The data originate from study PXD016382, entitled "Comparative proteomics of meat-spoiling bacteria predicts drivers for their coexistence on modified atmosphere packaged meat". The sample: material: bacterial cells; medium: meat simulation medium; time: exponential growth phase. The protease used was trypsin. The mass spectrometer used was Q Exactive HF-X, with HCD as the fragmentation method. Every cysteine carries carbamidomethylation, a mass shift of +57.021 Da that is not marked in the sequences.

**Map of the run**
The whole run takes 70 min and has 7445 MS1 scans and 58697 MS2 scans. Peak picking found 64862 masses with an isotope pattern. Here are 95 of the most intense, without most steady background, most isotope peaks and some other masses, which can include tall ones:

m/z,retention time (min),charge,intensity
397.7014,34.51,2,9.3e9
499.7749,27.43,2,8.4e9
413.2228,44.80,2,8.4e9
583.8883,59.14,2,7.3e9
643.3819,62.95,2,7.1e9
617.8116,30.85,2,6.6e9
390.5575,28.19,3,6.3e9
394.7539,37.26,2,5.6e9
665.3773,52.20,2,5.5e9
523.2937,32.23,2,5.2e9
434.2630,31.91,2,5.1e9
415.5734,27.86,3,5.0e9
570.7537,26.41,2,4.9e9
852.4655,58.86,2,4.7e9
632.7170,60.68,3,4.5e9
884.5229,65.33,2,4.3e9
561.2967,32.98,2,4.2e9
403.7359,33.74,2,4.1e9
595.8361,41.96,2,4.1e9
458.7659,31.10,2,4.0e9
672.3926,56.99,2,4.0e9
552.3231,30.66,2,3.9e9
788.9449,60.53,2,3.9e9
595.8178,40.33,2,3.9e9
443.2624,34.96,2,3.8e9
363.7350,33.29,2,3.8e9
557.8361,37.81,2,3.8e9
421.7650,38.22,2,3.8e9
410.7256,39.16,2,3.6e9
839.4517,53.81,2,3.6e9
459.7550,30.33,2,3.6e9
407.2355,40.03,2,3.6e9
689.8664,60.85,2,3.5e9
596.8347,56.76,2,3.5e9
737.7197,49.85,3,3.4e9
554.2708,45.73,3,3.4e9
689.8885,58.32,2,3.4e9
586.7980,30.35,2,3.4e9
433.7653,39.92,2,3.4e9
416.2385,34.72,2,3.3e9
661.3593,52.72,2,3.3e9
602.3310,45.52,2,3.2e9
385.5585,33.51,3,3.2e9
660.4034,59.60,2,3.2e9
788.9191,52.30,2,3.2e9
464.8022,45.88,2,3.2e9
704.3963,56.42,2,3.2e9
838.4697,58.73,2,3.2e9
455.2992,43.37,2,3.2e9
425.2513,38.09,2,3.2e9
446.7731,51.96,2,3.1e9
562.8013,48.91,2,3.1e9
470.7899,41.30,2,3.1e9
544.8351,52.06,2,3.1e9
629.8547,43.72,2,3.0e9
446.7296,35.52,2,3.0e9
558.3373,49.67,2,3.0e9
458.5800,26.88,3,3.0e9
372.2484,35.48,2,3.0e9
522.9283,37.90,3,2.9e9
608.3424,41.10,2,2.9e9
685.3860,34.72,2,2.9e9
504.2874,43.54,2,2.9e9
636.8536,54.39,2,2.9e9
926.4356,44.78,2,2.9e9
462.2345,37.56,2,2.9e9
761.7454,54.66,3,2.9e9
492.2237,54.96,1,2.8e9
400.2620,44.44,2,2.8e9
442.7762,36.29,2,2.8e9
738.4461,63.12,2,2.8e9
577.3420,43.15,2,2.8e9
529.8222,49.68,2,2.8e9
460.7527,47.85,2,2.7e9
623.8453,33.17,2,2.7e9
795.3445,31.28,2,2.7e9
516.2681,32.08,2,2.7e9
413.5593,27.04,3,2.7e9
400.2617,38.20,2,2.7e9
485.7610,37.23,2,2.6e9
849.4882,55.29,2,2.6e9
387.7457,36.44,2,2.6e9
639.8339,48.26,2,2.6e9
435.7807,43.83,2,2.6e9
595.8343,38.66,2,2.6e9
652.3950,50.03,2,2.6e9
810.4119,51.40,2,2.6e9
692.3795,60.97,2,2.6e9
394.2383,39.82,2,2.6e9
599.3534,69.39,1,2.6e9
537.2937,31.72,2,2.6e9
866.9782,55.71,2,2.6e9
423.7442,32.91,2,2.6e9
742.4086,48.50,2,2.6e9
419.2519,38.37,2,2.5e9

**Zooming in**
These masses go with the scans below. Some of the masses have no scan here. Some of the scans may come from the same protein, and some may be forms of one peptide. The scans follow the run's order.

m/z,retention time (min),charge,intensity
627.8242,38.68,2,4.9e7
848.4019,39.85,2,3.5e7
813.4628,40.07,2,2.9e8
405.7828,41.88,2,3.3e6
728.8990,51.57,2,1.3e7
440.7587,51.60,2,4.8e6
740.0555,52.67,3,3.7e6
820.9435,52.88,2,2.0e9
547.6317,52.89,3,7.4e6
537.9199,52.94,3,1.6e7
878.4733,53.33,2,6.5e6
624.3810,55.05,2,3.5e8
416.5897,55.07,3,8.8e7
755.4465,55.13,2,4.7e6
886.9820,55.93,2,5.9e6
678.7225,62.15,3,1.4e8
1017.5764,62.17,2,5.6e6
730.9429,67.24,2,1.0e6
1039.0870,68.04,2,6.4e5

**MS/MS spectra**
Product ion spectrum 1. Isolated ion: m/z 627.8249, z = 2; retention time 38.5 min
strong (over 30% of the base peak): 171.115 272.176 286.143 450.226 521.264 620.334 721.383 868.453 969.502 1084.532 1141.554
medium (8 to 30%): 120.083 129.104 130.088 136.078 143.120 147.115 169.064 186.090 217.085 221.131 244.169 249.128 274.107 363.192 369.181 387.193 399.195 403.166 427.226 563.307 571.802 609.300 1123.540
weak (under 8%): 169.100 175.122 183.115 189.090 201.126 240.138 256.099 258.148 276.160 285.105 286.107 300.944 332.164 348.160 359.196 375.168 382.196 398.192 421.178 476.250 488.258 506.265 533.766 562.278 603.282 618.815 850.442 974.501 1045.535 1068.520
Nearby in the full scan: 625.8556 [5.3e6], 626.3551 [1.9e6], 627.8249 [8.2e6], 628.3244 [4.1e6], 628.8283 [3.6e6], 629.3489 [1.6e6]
Proposed sequence: IGDTFTVASSEK [99%]
Source protein: Putative hemin transport system permease protein HrtB (BTBSAS_210012, A0A1D2KDE2)
What each peak is:
- immonium F, 120.083
- y1-H2O, 129.104
- y1-NH3, 130.088
- a2, 143.120
- y1, 147.115
- b2, 171.115
- int(TV-H2O), 183.115
- int(DT-CO), 189.090
- int(TV), 201.126
- int(DT), 217.085
- int(TF-CO), 221.131
- int(TF), 249.128
- int(GDT-H2O), 256.099
- a3, 258.148
- int(GDT), 274.107
- y2, 276.160
- b3, 286.143
- a4, 359.196
- y3, 363.192
- b4-H2O, 369.181
- b4, 387.193
- int(GDTF), 421.178
- y4, 450.226
- y9-H2O²⁺, 476.250
- y5, 521.264
- y10-H2O²⁺, 533.766
- y11-H2O²⁺, 562.278
- precursor-H2O²⁺, 618.815
- y6, 620.334
- y7, 721.383
- y8-H2O, 850.442
- y8, 868.453
- y9, 969.502
- y10, 1084.532
- y11-H2O, 1123.540
- y11, 1141.554

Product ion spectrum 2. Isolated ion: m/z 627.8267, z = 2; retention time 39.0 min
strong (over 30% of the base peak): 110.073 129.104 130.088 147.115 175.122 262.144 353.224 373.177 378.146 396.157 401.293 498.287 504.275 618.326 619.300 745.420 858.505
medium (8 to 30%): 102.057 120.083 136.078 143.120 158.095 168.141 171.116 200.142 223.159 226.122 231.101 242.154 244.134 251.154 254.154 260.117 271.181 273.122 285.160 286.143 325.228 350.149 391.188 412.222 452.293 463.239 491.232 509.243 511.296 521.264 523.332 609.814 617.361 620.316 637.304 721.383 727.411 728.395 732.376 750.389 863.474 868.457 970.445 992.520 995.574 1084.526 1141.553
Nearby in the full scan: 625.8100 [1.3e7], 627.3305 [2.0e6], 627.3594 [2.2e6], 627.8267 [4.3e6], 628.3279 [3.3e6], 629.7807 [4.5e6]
The same precursor as scan 1 and at about the same time. The peaks in common include scan 1's b2, b3, y1, y5, y7, y8, y10 and y11.
Proposed sequence: IGDTFTVASSEK [99%]
Source protein: Putative hemin transport system permease protein HrtB (BTBSAS_210012, A0A1D2KDE2)
What each peak is:
- immonium E, 102.057
- immonium F, 120.083
- y1-H2O, 129.104
- y1-NH3, 130.088
- a2, 143.120
- y1, 147.115
- b2, 171.116
- b3, 286.143
- y5, 521.264
- y7, 721.383
- y8, 868.457
- y10, 1084.526
- y11, 1141.553
Probably co-isolated: EEHIQLLEDK, charge 2, m/z 627.33; its peaks: y2 262.144, y3 391.188, b3 396.157, y4 504.275, b4 509.243, y5 617.361, b5 637.304, y6 745.420, b6 750.389, y7 858.505, b7 863.474, b8 992.520

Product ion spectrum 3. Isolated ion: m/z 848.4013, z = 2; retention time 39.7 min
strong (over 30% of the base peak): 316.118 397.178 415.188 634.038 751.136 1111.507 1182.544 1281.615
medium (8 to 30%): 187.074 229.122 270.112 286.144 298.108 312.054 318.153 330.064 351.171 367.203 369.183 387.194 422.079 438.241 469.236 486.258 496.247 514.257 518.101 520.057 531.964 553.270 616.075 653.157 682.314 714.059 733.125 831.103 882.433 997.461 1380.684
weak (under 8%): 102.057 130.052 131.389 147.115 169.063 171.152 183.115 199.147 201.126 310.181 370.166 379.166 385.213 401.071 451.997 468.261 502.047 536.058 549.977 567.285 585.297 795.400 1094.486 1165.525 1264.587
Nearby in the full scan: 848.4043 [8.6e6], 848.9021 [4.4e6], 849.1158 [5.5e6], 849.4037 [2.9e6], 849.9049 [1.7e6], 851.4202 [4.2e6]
Proposed sequence: EGEVVANDSLEDAGYK [99%]
Source protein: Putative hemin transport system permease protein HrtB (BTBSAS_210012, A0A1D2KDE2)
What each peak is:
- a1, 102.057
- y1, 147.115
- b2-H2O, 169.063
- int(VV-CO), 171.152
- int(SL-H2O), 183.115
- b2, 187.074
- int(VV), 199.147
- int(SL), 201.126
- int(EV), 229.122
- int(GEV), 286.144
- b3-H2O, 298.108
- y2, 310.181
- b3, 316.118
- y3, 367.203
- int(GEVV), 385.213
- a4, 387.194
- b4-H2O, 397.178
- b4, 415.188
- y4, 438.241
- b5-H2O, 496.247
- b5, 514.257
- y5, 553.270
- b6-H2O, 567.285
- b6, 585.297
- y6, 682.314
- y7, 795.400
- y8, 882.433
- y9, 997.461
- y10-NH3, 1094.486
- y10, 1111.507
- y11-NH3, 1165.525
- y11, 1182.544
- y12-NH3, 1264.587
- y12, 1281.615
- y13, 1380.684

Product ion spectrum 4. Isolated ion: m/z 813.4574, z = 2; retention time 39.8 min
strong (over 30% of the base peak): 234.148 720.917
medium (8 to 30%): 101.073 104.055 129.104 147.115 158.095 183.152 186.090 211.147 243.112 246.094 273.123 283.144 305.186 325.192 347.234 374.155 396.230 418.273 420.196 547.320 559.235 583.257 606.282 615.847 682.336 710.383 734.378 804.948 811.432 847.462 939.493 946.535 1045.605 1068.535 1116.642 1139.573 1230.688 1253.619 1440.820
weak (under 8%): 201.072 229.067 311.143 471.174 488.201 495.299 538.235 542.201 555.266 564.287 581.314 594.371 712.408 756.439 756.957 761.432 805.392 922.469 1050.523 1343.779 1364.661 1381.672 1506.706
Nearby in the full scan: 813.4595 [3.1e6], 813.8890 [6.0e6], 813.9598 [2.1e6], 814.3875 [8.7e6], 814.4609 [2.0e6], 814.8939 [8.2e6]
Proposed sequence: NAPINAVVLKGEDASK [99%]
Source protein: Putative hemin transport system permease protein HrtB (BTBSAS_210012, A0A1D2KDE2)
What each peak is:
- y1-H2O, 129.104
- y1, 147.115
- a2, 158.095
- int(PI-CO), 183.152
- b2, 186.090
- int(PI), 211.147
- y2, 234.148
- b3, 283.144
- y3, 305.186
- int(PIN), 325.192
- b4, 396.230
- int(PINAV), 495.299
- b6-NH3, 564.287
- b6, 581.314
- int(PINAVV), 594.371
- y6, 606.282
- y12²⁺, 615.847
- y14-NH3²⁺, 712.408
- y14²⁺, 720.917
- y7, 734.378
- y15²⁺, 756.439
- precursor-NH3²⁺, 804.948
- y8, 847.462
- y9, 946.535
- y10, 1045.605
- y11, 1116.642
- y12, 1230.688
- y13, 1343.779
- y14, 1440.820

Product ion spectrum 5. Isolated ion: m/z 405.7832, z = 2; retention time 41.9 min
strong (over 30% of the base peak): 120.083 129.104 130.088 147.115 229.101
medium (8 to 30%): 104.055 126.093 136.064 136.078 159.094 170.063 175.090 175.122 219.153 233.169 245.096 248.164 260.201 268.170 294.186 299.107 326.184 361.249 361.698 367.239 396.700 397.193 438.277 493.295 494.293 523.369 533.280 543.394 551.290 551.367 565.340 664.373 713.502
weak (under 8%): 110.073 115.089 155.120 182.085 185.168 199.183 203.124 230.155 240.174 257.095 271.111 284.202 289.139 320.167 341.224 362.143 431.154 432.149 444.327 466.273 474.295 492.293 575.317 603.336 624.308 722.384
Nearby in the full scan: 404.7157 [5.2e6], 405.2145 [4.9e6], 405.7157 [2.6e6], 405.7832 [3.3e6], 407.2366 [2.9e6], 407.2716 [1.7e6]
Proposed sequence: (ac)-PKVALLK [95%]
Source protein: Large ribosomal subunit protein uL4 (rplD, A0A1D2KCZ3)
What each peak is:
- y1-H2O, 129.104
- y1-NH3, 130.088
- y1, 147.115
- a2, 240.174
- y2, 260.201
- b2, 268.170
- int(VAL), 284.202
- b3, 367.239
- b4, 438.277
- y4, 444.327
- a5, 523.369
- y5, 543.394
- b5, 551.367

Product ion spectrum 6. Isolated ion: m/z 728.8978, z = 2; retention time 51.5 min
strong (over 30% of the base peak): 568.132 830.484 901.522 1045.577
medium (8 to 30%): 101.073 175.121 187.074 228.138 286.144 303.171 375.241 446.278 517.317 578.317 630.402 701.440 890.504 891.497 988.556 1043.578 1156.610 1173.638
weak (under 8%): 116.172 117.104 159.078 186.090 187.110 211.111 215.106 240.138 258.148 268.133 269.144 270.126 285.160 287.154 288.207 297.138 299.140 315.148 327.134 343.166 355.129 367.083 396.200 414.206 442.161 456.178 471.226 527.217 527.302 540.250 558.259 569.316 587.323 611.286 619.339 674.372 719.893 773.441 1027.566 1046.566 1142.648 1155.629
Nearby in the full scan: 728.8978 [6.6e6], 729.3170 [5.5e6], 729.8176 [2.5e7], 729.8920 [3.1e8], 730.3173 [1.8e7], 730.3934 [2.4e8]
Proposed sequence: QWVGGGVVFGPTPR [80%]
Source protein: Large ribosomal subunit protein uL4 (rplD, A0A1D2KCZ3), if the peptide is right
What each peak is:
- a1, 101.073
- y1, 175.121
- a2, 287.154
- b2-H2O, 297.138
- b2, 315.148
- y5, 527.302
- y6, 674.372
- precursor-H2O²⁺, 719.893
- y7, 773.441
- y11, 1043.578
- y12, 1142.648

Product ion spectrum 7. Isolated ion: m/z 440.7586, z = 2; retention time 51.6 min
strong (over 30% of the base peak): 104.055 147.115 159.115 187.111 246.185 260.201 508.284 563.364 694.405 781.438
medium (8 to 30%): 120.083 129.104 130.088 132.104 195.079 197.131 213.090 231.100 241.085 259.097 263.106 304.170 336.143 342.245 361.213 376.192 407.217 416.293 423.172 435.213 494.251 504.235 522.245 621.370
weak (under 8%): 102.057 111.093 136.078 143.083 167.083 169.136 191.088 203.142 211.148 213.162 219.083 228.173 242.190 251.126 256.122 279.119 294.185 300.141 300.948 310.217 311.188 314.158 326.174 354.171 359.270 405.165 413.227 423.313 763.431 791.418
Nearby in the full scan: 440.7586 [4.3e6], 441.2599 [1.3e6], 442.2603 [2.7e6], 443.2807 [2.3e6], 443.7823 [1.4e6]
Proposed sequence: VSMFGVLK [99%]
Source protein: Putative hemin transport system permease protein HrtB (BTBSAS_210012, A0A1D2KDE2)
What each peak is:
- immonium M, 104.055
- immonium F, 120.083
- y1-H2O, 129.104
- y1-NH3, 130.088
- y1, 147.115
- a2, 159.115
- b2, 187.111
- int(SM-CO), 191.088
- int(VL), 213.162
- int(SM), 219.083
- y2-H2O, 242.190
- int(MF-CO), 251.126
- y2, 260.201
- int(MF), 279.119
- b3-H2O, 300.141
- int(FGV), 304.170
- int(MFG), 336.143
- y3-NH3, 342.245
- y3, 359.270
- y4, 416.293
- int(MFGV), 435.213
- a5, 494.251
- b5-H2O, 504.235
- b5, 522.245
- y5, 563.364
- y6, 694.405
- y7-H2O, 763.431
- y7, 781.438

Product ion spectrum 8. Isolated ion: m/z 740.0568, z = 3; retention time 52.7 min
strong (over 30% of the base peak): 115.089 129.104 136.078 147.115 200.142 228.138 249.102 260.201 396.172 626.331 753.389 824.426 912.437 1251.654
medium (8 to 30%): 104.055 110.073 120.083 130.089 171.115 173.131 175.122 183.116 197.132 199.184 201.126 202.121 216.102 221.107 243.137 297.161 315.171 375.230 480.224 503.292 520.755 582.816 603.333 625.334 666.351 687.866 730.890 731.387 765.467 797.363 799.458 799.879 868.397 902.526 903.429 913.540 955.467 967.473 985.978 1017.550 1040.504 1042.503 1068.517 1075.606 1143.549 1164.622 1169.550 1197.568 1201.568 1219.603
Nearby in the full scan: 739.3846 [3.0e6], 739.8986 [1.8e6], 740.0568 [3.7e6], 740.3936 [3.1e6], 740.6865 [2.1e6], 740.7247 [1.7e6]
Proposed sequence: AKFNAAPVLYTSMASYQDLK [99%]
Source protein: Putative hemin transport system permease protein HrtB (BTBSAS_210012, A0A1D2KDE2)
What each peak is:
- immonium M, 104.055
- immonium F, 120.083
- y1-H2O, 129.104
- y1-NH3, 130.089
- immonium Y, 136.078
- y1, 147.115
- b2-NH3, 183.116
- int(PV), 197.132
- b2, 200.142
- y2, 260.201
- y3, 375.230
- y4, 503.292
- b6, 603.333
- y5, 666.351
- y6, 753.389
- b8, 799.458
- y7, 824.426
- y8, 955.467
- y9, 1042.503
- b10, 1075.606
- y10, 1143.549

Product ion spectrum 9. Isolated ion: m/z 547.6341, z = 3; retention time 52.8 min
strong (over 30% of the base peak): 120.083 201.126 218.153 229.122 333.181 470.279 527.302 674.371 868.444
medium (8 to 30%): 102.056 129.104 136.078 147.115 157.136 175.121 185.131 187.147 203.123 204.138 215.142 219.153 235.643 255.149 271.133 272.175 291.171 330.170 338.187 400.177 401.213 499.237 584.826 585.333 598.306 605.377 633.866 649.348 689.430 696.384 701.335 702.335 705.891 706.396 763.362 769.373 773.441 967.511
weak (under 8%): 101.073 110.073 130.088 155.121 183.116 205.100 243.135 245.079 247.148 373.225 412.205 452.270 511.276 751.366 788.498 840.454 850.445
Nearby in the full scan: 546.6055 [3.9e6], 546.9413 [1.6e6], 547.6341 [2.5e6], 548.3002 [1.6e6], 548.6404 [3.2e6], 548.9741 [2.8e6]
Proposed sequence: SPQWVGGGVVFGPTPR [90%]
Source protein: Large ribosomal subunit protein uL4 (rplD, A0A1D2KCZ3)
What each peak is:
- immonium Q, 101.073
- immonium F, 120.083
- y1, 175.121
- int(FG), 205.100
- int(VF-CO), 219.153
- y4²⁺, 235.643
- int(VF), 247.148
- y2-NH3, 255.149
- y2, 272.175
- y3, 373.225
- int(PQW), 412.205
- y4-H2O, 452.270
- y4, 470.279
- b4, 499.237
- int(PQWV), 511.276
- y5, 527.302
- b5, 598.306
- y6, 674.371
- b8-H2O, 751.366
- b8, 769.373
- y7, 773.441
- b9, 868.444
- b10, 967.511

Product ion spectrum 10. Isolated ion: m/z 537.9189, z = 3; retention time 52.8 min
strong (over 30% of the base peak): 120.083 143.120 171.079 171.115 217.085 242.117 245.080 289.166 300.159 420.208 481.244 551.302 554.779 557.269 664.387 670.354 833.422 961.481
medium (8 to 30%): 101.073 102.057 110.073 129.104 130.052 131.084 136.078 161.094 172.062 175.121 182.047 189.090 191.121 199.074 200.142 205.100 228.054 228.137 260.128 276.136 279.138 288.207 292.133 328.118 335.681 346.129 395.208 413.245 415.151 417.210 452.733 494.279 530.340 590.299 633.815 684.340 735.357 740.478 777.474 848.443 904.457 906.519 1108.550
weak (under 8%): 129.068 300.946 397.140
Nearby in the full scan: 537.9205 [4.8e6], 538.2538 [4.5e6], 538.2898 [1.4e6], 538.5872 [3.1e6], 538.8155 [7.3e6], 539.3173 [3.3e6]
Proposed sequence: EDN(deam)AAFGAYLHMGGR at M+2 [70%]; or EDNAAFGAYLHMGGR at M+3 [15%]
Either deamidation, or the instrument picked a heavier isotope.
Source protein: Elongation factor Ts (tsf, A0AAW8RBL8, Carnobacterium divergens)
What each peak is for the first candidate:
- int(GA-CO), 101.073
- a1, 102.057
- immonium H, 110.073
- immonium F, 120.083
- int(GA), 129.068
- immonium Y, 136.078
- y1, 175.121
- int(FG), 205.100
- a2, 217.085
- b2, 245.080
- int(AFG), 276.136
- y5²⁺, 279.138
- y3, 289.166
- int(GAY), 292.133
- y6²⁺, 335.681
- y7²⁺, 417.210
- y4, 420.208
- y8²⁺, 452.733
- y9²⁺, 481.244
- y10²⁺, 554.779
- y5, 557.269
- y11²⁺, 590.299
- y6, 670.354
- y7, 833.422
- y8, 904.457
- y9, 961.481
- y10, 1108.550

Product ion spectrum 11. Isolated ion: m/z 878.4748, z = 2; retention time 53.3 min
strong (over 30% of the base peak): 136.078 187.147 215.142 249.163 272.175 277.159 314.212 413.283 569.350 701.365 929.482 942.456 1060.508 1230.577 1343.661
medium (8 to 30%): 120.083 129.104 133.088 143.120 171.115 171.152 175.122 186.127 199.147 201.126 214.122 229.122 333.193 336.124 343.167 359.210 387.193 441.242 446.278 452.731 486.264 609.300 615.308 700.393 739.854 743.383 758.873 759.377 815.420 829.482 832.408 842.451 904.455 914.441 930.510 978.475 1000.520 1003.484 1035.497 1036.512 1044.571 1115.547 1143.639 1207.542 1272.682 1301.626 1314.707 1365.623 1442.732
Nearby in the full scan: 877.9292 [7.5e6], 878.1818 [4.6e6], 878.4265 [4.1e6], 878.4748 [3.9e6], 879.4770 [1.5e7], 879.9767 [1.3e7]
Proposed sequence: TLVVIDDASVN(-nh3)AEISAR [70%]
Source protein: Large ribosomal subunit protein uL4 (rplD, A0A1D2KCZ3), if the peptide is right
What each peak is:
- y1, 175.122
- a2, 187.147
- b2, 215.142
- b3, 314.212
- y3, 333.193
- b4, 413.283
- y4, 446.278
- y7, 743.383
- y8, 842.451
- y9, 929.482
- y10, 1000.520
- y11, 1115.547
- y12, 1230.577
- y13, 1343.661
- y14, 1442.732

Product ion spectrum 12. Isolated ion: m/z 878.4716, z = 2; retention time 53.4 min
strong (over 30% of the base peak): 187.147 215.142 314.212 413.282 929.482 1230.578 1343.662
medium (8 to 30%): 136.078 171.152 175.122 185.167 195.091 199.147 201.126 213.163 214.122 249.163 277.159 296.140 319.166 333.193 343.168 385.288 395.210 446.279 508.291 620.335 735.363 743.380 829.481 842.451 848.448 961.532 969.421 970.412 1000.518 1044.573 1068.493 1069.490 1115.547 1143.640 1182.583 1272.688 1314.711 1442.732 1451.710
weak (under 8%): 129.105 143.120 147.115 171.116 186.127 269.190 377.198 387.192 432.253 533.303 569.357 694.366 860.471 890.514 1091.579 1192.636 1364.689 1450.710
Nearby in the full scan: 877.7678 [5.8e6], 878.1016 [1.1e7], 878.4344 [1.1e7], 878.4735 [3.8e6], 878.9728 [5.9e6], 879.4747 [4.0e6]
Proposed sequence: TLVVIDDASVN(-nh3)AEISAR [70%]
Source protein: Large ribosomal subunit protein uL4 (rplD, A0A1D2KCZ3), if the peptide is right
What each peak is:
- int(VV-CO), 171.152
- y1, 175.122
- int(LV-CO), 185.167
- a2, 187.147
- int(VV), 199.147
- int(IS), 201.126
- int(LV), 213.163
- b2, 215.142
- b3, 314.212
- y3, 333.193
- a4, 385.288
- b4, 413.282
- y4, 446.279
- y7, 743.380
- y8, 842.451
- y9, 929.482
- y10, 1000.518
- y11, 1115.547
- y12, 1230.578
- y13, 1343.662
- y14, 1442.732

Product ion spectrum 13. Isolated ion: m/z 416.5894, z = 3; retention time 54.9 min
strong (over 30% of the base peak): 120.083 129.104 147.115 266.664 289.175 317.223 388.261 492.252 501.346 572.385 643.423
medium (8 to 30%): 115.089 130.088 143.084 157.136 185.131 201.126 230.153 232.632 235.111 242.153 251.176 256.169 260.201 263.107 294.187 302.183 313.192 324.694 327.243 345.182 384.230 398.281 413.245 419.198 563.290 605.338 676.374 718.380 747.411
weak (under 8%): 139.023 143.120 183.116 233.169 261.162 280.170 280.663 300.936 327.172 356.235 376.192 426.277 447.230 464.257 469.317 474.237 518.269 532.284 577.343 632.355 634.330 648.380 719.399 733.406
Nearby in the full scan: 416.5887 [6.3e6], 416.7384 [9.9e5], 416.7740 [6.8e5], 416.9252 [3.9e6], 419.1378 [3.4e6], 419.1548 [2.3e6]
Proposed sequence: TKDFIAALAGLK [99%]
Source protein: Large ribosomal subunit protein uL4 (rplD, A0A1D2KCZ3)
What each peak is:
- int(AA-CO), 115.089
- immonium F, 120.083
- y1-H2O, 129.104
- y1-NH3, 130.088
- int(AA), 143.084
- y1, 147.115
- int(IA-CO), 157.136
- int(IA), 185.131
- b2, 230.153
- int(FI-CO), 233.169
- int(DF-CO), 235.111
- int(LAG), 242.153
- y5²⁺, 251.176
- int(IAA), 256.169
- y2, 260.201
- int(FI), 261.162
- int(DF), 263.107
- int(ALAG), 313.192
- y3, 317.223
- b3-H2O, 327.172
- b3, 345.182
- int(DFI), 376.192
- y4, 388.261
- int(DFIA), 447.230
- a4, 464.257
- b4-H2O, 474.237
- b4, 492.252
- y5, 501.346
- y6, 572.385
- a5, 577.343
- b5, 605.338
- y7, 643.423
- a6, 648.380
- b6, 676.374
- b7, 747.411

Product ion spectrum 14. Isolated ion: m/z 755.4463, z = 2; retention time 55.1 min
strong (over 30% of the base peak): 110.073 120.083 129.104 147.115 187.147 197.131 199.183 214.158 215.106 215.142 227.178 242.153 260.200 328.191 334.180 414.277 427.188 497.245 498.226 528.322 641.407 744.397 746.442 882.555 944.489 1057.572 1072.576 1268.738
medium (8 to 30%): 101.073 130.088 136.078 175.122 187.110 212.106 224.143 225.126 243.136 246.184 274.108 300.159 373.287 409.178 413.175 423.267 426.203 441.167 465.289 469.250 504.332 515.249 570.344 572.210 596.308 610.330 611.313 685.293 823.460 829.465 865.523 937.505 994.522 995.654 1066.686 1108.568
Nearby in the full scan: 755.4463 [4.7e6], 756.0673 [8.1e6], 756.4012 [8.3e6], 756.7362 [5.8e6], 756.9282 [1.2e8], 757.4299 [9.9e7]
Proposed sequence: QLSDAIQLINPAVK [99%]
Source protein: Glycerophosphoryl diester phosphodiesterase (CNY62_07240, A0A1D2LG44)
What each peak is:
- a1, 101.073
- y1-H2O, 129.104
- y1-NH3, 130.088
- y1, 147.115
- a2, 214.158
- b2-H2O, 224.143
- b2-NH3, 225.126
- b2, 242.153
- y2, 246.184
- int(SDA), 274.108
- int(DAI), 300.159
- y4, 414.277
- b4-H2O, 426.203
- b4-NH3, 427.188
- b5-H2O, 497.245
- b5-NH3, 498.226
- b5, 515.249
- y5, 528.322
- b6-H2O, 610.330
- b6-NH3, 611.313
- y6, 641.407
- precursor-H2O²⁺, 746.442
- y8-NH3, 865.523
- y8, 882.555
- y10, 1066.686
- y12, 1268.738

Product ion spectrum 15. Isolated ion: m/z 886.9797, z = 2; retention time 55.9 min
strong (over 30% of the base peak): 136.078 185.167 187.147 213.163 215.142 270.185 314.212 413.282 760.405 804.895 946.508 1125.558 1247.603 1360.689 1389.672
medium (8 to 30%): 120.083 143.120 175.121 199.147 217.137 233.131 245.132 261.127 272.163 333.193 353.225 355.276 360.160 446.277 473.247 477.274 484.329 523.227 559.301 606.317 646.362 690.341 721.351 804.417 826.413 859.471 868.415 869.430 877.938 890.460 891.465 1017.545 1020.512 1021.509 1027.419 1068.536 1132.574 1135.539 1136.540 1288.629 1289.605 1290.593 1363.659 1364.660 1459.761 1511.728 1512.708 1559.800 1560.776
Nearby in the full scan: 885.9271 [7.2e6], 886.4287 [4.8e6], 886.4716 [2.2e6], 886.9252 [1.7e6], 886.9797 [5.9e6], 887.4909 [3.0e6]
Proposed sequence: TLVVIDDASVNAEISAR [90%]
Source protein: Large ribosomal subunit protein uL4 (rplD, A0A1D2KCZ3)
What each peak is:
- y1, 175.121
- a2, 187.147
- b2, 215.142
- int(ISA), 272.163
- b3, 314.212
- y3, 333.193
- b4, 413.282
- y4, 446.277
- y6, 646.362
- y7, 760.405
- y8, 859.471
- y9, 946.508
- y10, 1017.545
- y11, 1132.574
- y12, 1247.603
- y13, 1360.689
- y14, 1459.761
Probably co-isolated: YPFDLDESLMNQAAR, charge 2, m/z 885.42; its peaks: b2 261.127, b4 523.227, y5 559.301, y6 690.341, y8 890.460

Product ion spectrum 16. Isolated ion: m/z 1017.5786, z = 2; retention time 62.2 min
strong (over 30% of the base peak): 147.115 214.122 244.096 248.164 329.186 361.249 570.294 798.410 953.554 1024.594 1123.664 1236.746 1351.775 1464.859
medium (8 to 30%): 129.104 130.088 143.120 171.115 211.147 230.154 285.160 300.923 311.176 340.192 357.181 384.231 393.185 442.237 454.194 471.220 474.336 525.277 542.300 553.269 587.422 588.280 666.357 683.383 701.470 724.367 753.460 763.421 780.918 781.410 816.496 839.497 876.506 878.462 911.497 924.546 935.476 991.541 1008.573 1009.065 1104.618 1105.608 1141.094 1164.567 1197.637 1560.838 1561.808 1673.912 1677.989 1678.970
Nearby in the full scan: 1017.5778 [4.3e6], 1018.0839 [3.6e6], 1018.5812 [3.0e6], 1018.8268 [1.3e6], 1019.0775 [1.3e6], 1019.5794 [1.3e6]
Proposed sequence: ADGINVLDIVAHDNLIITK [99%]
Source protein: Large ribosomal subunit protein uL4 (rplD, A0A1D2KCZ3)
What each peak is:
- y1-H2O, 129.104
- y1-NH3, 130.088
- int(GI-CO), 143.120
- y1, 147.115
- int(GI), 171.115
- int(NV), 214.122
- y2-H2O, 230.154
- b3, 244.096
- y2, 248.164
- int(GIN), 285.160
- a4, 329.186
- b4, 357.181
- y3, 361.249
- int(GINV), 384.231
- int(NVLD), 442.237
- y4, 474.336
- a6, 542.300
- b6-NH3, 553.269
- b6, 570.294
- y5, 587.422
- b7-NH3, 666.357
- b7, 683.383
- y6, 701.470
- b14²⁺, 724.367
- b15²⁺, 780.918
- b8, 798.410
- y7, 816.496
- y15²⁺, 839.497
- b9, 911.497
- y17²⁺, 924.546
- y8, 953.554
- precursor-H2O²⁺, 1008.573
- precursor-NH3²⁺, 1009.065
- y9, 1024.594
- y10, 1123.664
- y11, 1236.746
- y12, 1351.775
- y13, 1464.859
- b15, 1560.838
- b16, 1673.912
- y15, 1677.989

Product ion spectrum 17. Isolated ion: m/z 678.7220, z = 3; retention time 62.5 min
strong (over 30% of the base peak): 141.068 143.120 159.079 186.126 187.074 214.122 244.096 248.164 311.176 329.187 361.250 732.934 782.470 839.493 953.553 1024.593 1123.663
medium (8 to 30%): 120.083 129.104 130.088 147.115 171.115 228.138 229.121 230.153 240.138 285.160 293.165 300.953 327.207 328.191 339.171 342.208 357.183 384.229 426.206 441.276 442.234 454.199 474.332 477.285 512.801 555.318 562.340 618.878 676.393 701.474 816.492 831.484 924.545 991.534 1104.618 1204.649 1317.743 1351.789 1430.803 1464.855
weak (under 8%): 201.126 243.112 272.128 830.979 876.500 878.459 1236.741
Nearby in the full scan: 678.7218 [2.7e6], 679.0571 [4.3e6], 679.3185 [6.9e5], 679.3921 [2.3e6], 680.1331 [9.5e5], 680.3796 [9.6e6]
The same neutral mass as scan 16, in a different charge state and at about the same time. The peaks in common include scan 16's y7, y8, y9, y10, y11, y13, y15²⁺ and y17²⁺.
Proposed sequence: ADGINVLDIVAHDNLIITK [99%]
Source protein: Large ribosomal subunit protein uL4 (rplD, A0A1D2KCZ3)
What each peak is:
- y1-H2O, 129.104
- y1-NH3, 130.088
- int(GI-CO), 143.120
- y1, 147.115
- a2, 159.079
- int(GI), 171.115
- int(NV-CO), 186.126
- b2, 187.074
- int(LD-CO), 201.126
- int(NV), 214.122
- int(IN), 228.138
- int(LD), 229.121
- y2-H2O, 230.153
- b3, 244.096
- y2, 248.164
- int(GIN), 285.160
- int(INV), 327.207
- int(VLD), 328.191
- a4, 329.187
- b4-H2O, 339.171
- int(LDI), 342.208
- b4, 357.183
- y3, 361.250
- int(GINV), 384.229
- int(VLDI), 441.276
- int(NVLD), 442.234
- b5-NH3, 454.199
- y4, 474.332
- y8²⁺, 477.285
- y9²⁺, 512.801
- y10²⁺, 562.340
- y11²⁺, 618.878
- y12²⁺, 676.393
- y13²⁺, 732.934
- y14²⁺, 782.470
- y7, 816.492
- y15-NH3²⁺, 830.979
- y15-NH3²⁺ M+1, 831.484
- y15²⁺, 839.493
- y17²⁺, 924.545
- y8, 953.553
- y9, 1024.593
- y10, 1123.663
- y11, 1236.741
- y13, 1464.855

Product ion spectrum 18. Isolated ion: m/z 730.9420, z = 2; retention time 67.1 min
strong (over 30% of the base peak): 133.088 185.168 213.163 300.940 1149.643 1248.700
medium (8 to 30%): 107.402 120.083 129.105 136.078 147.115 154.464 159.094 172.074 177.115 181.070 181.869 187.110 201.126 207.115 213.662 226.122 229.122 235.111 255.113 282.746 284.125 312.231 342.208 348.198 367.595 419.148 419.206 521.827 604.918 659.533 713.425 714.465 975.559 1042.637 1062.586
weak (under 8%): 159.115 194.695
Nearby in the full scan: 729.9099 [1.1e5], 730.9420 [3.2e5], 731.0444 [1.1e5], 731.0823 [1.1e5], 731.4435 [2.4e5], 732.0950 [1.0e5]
Proposed sequence: VIVSSFNPLMLLK [85%]
Source protein: Glycerophosphoryl diester phosphodiesterase (CNY62_07240, A0A1D2LG44)
What each peak is:
- immonium F, 120.083
- y1-H2O, 129.105
- y1, 147.115
- int(VS-CO), 159.115
- a2, 185.168
- int(VS), 187.110
- int(SF-CO), 207.115
- b2, 213.163
- int(SF), 235.111
- b3, 312.231
- y6, 714.465
- y8, 975.559
- y9, 1062.586
- y10, 1149.643
- y11, 1248.700

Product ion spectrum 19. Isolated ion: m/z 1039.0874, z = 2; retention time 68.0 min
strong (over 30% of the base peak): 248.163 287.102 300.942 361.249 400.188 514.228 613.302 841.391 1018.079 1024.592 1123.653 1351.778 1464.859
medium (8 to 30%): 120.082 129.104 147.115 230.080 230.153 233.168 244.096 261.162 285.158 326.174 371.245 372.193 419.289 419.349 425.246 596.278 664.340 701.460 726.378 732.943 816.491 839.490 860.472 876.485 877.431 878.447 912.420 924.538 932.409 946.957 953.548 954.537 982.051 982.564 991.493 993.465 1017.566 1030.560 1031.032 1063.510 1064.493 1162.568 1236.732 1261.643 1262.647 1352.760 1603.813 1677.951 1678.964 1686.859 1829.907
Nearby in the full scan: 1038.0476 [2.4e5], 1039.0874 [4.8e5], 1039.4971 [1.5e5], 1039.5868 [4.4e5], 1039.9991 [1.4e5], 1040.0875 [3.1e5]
Relative to scan 17, the neutral mass is about 43.02 Da heavier. Shared peaks include scan 17's y8, y9, y10, y11, y13, y13²⁺, y15²⁺ and y17²⁺.
Proposed sequence: (carb)-ADGINVLDIVAHDNLIITK [90%]
Source protein: Large ribosomal subunit protein uL4 (rplD, A0A1D2KCZ3)
What each peak is:
- y1-H2O, 129.104
- y1, 147.115
- b2, 230.080
- y2-H2O, 230.153
- y2, 248.163
- int(GIN), 285.158
- b3, 287.102
- y3, 361.249
- a4, 372.193
- b4, 400.188
- b5, 514.228
- b6-NH3, 596.278
- b6, 613.302
- y6, 701.460
- b7, 726.378
- y13²⁺, 732.943
- y7, 816.491
- y15²⁺, 839.490
- b8, 841.391
- y17²⁺, 924.538
- y8, 953.548
- y18²⁺, 982.051
- y9, 1024.592
- precursor-NH3²⁺, 1030.560
- y10, 1123.653
- y11, 1236.732
- b12, 1261.643
- b12 M+1, 1262.647
- y12, 1351.778
- y13, 1464.859
- b15, 1603.813
- y15, 1677.951
- y15 M+1, 1678.964

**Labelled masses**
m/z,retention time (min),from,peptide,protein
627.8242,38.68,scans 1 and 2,IGDTFTVASSEK,Putative hemin transport system permease protein HrtB (A0A1D2KDE2)
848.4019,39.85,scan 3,EGEVVANDSLEDAGYK,Putative hemin transport system permease protein HrtB (A0A1D2KDE2)
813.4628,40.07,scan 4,NAPINAVVLKGEDASK,Putative hemin transport system permease protein HrtB (A0A1D2KDE2)
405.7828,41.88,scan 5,(ac)-PKVALLK,rplD
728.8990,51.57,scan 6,QWVGGGVVFGPTPR (uncertain),"rplD, if the peptide is right"
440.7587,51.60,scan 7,VSMFGVLK,Putative hemin transport system permease protein HrtB (A0A1D2KDE2)
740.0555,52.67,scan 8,AKFNAAPVLYTSMASYQDLK,Putative hemin transport system permease protein HrtB (A0A1D2KDE2)
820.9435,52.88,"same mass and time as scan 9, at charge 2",SPQWVGGGVVFGPTPR,rplD
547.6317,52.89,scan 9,SPQWVGGGVVFGPTPR,rplD
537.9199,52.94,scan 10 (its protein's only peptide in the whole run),EDN(deam)AAFGAYLHMGGR at M+2 (uncertain),tsf (rests on one peptide)
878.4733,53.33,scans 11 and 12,TLVVIDDASVN(-nh3)AEISAR (uncertain),"rplD, if the peptide is right"
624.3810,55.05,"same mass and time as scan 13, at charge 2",TKDFIAALAGLK,rplD
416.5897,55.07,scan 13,TKDFIAALAGLK,rplD
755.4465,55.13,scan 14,QLSDAIQLINPAVK,Glycerophosphoryl diester phosphodiesterase (A0A1D2LG44)
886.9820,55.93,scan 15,TLVVIDDASVNAEISAR,rplD
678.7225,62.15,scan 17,ADGINVLDIVAHDNLIITK,rplD
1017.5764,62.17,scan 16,ADGINVLDIVAHDNLIITK,rplD
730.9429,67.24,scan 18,VIVSSFNPLMLLK,Glycerophosphoryl diester phosphodiesterase (A0A1D2LG44)
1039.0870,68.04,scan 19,(carb)-ADGINVLDIVAHDNLIITK,rplD

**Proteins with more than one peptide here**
- Scans 1, 2, 3, 4, 7 and 8: 5 peptides of Putative hemin transport system permease protein HrtB (BTBSAS_210012, A0A1D2KDE2). These scans cover residues 130-157, 168-187, 195-210 and 266-273 of its 358 residues.
- Scans 5, 9, 13, 15, 16, 17 and 19: 5 peptides of Large ribosomal subunit protein uL4 (rplD, A0A1D2KCZ3). These scans cover residues 2-8, 80-95, 136-147, 152-168 and 178-196 of its 207 residues. Scans 6, 11 and 12 may belong here too.
- Scans 14 and 18: 2 peptides of Glycerophosphoryl diester phosphodiesterase (CNY62_07240, A0A1D2LG44). These scans cover residues 128-154 of its 252 residues.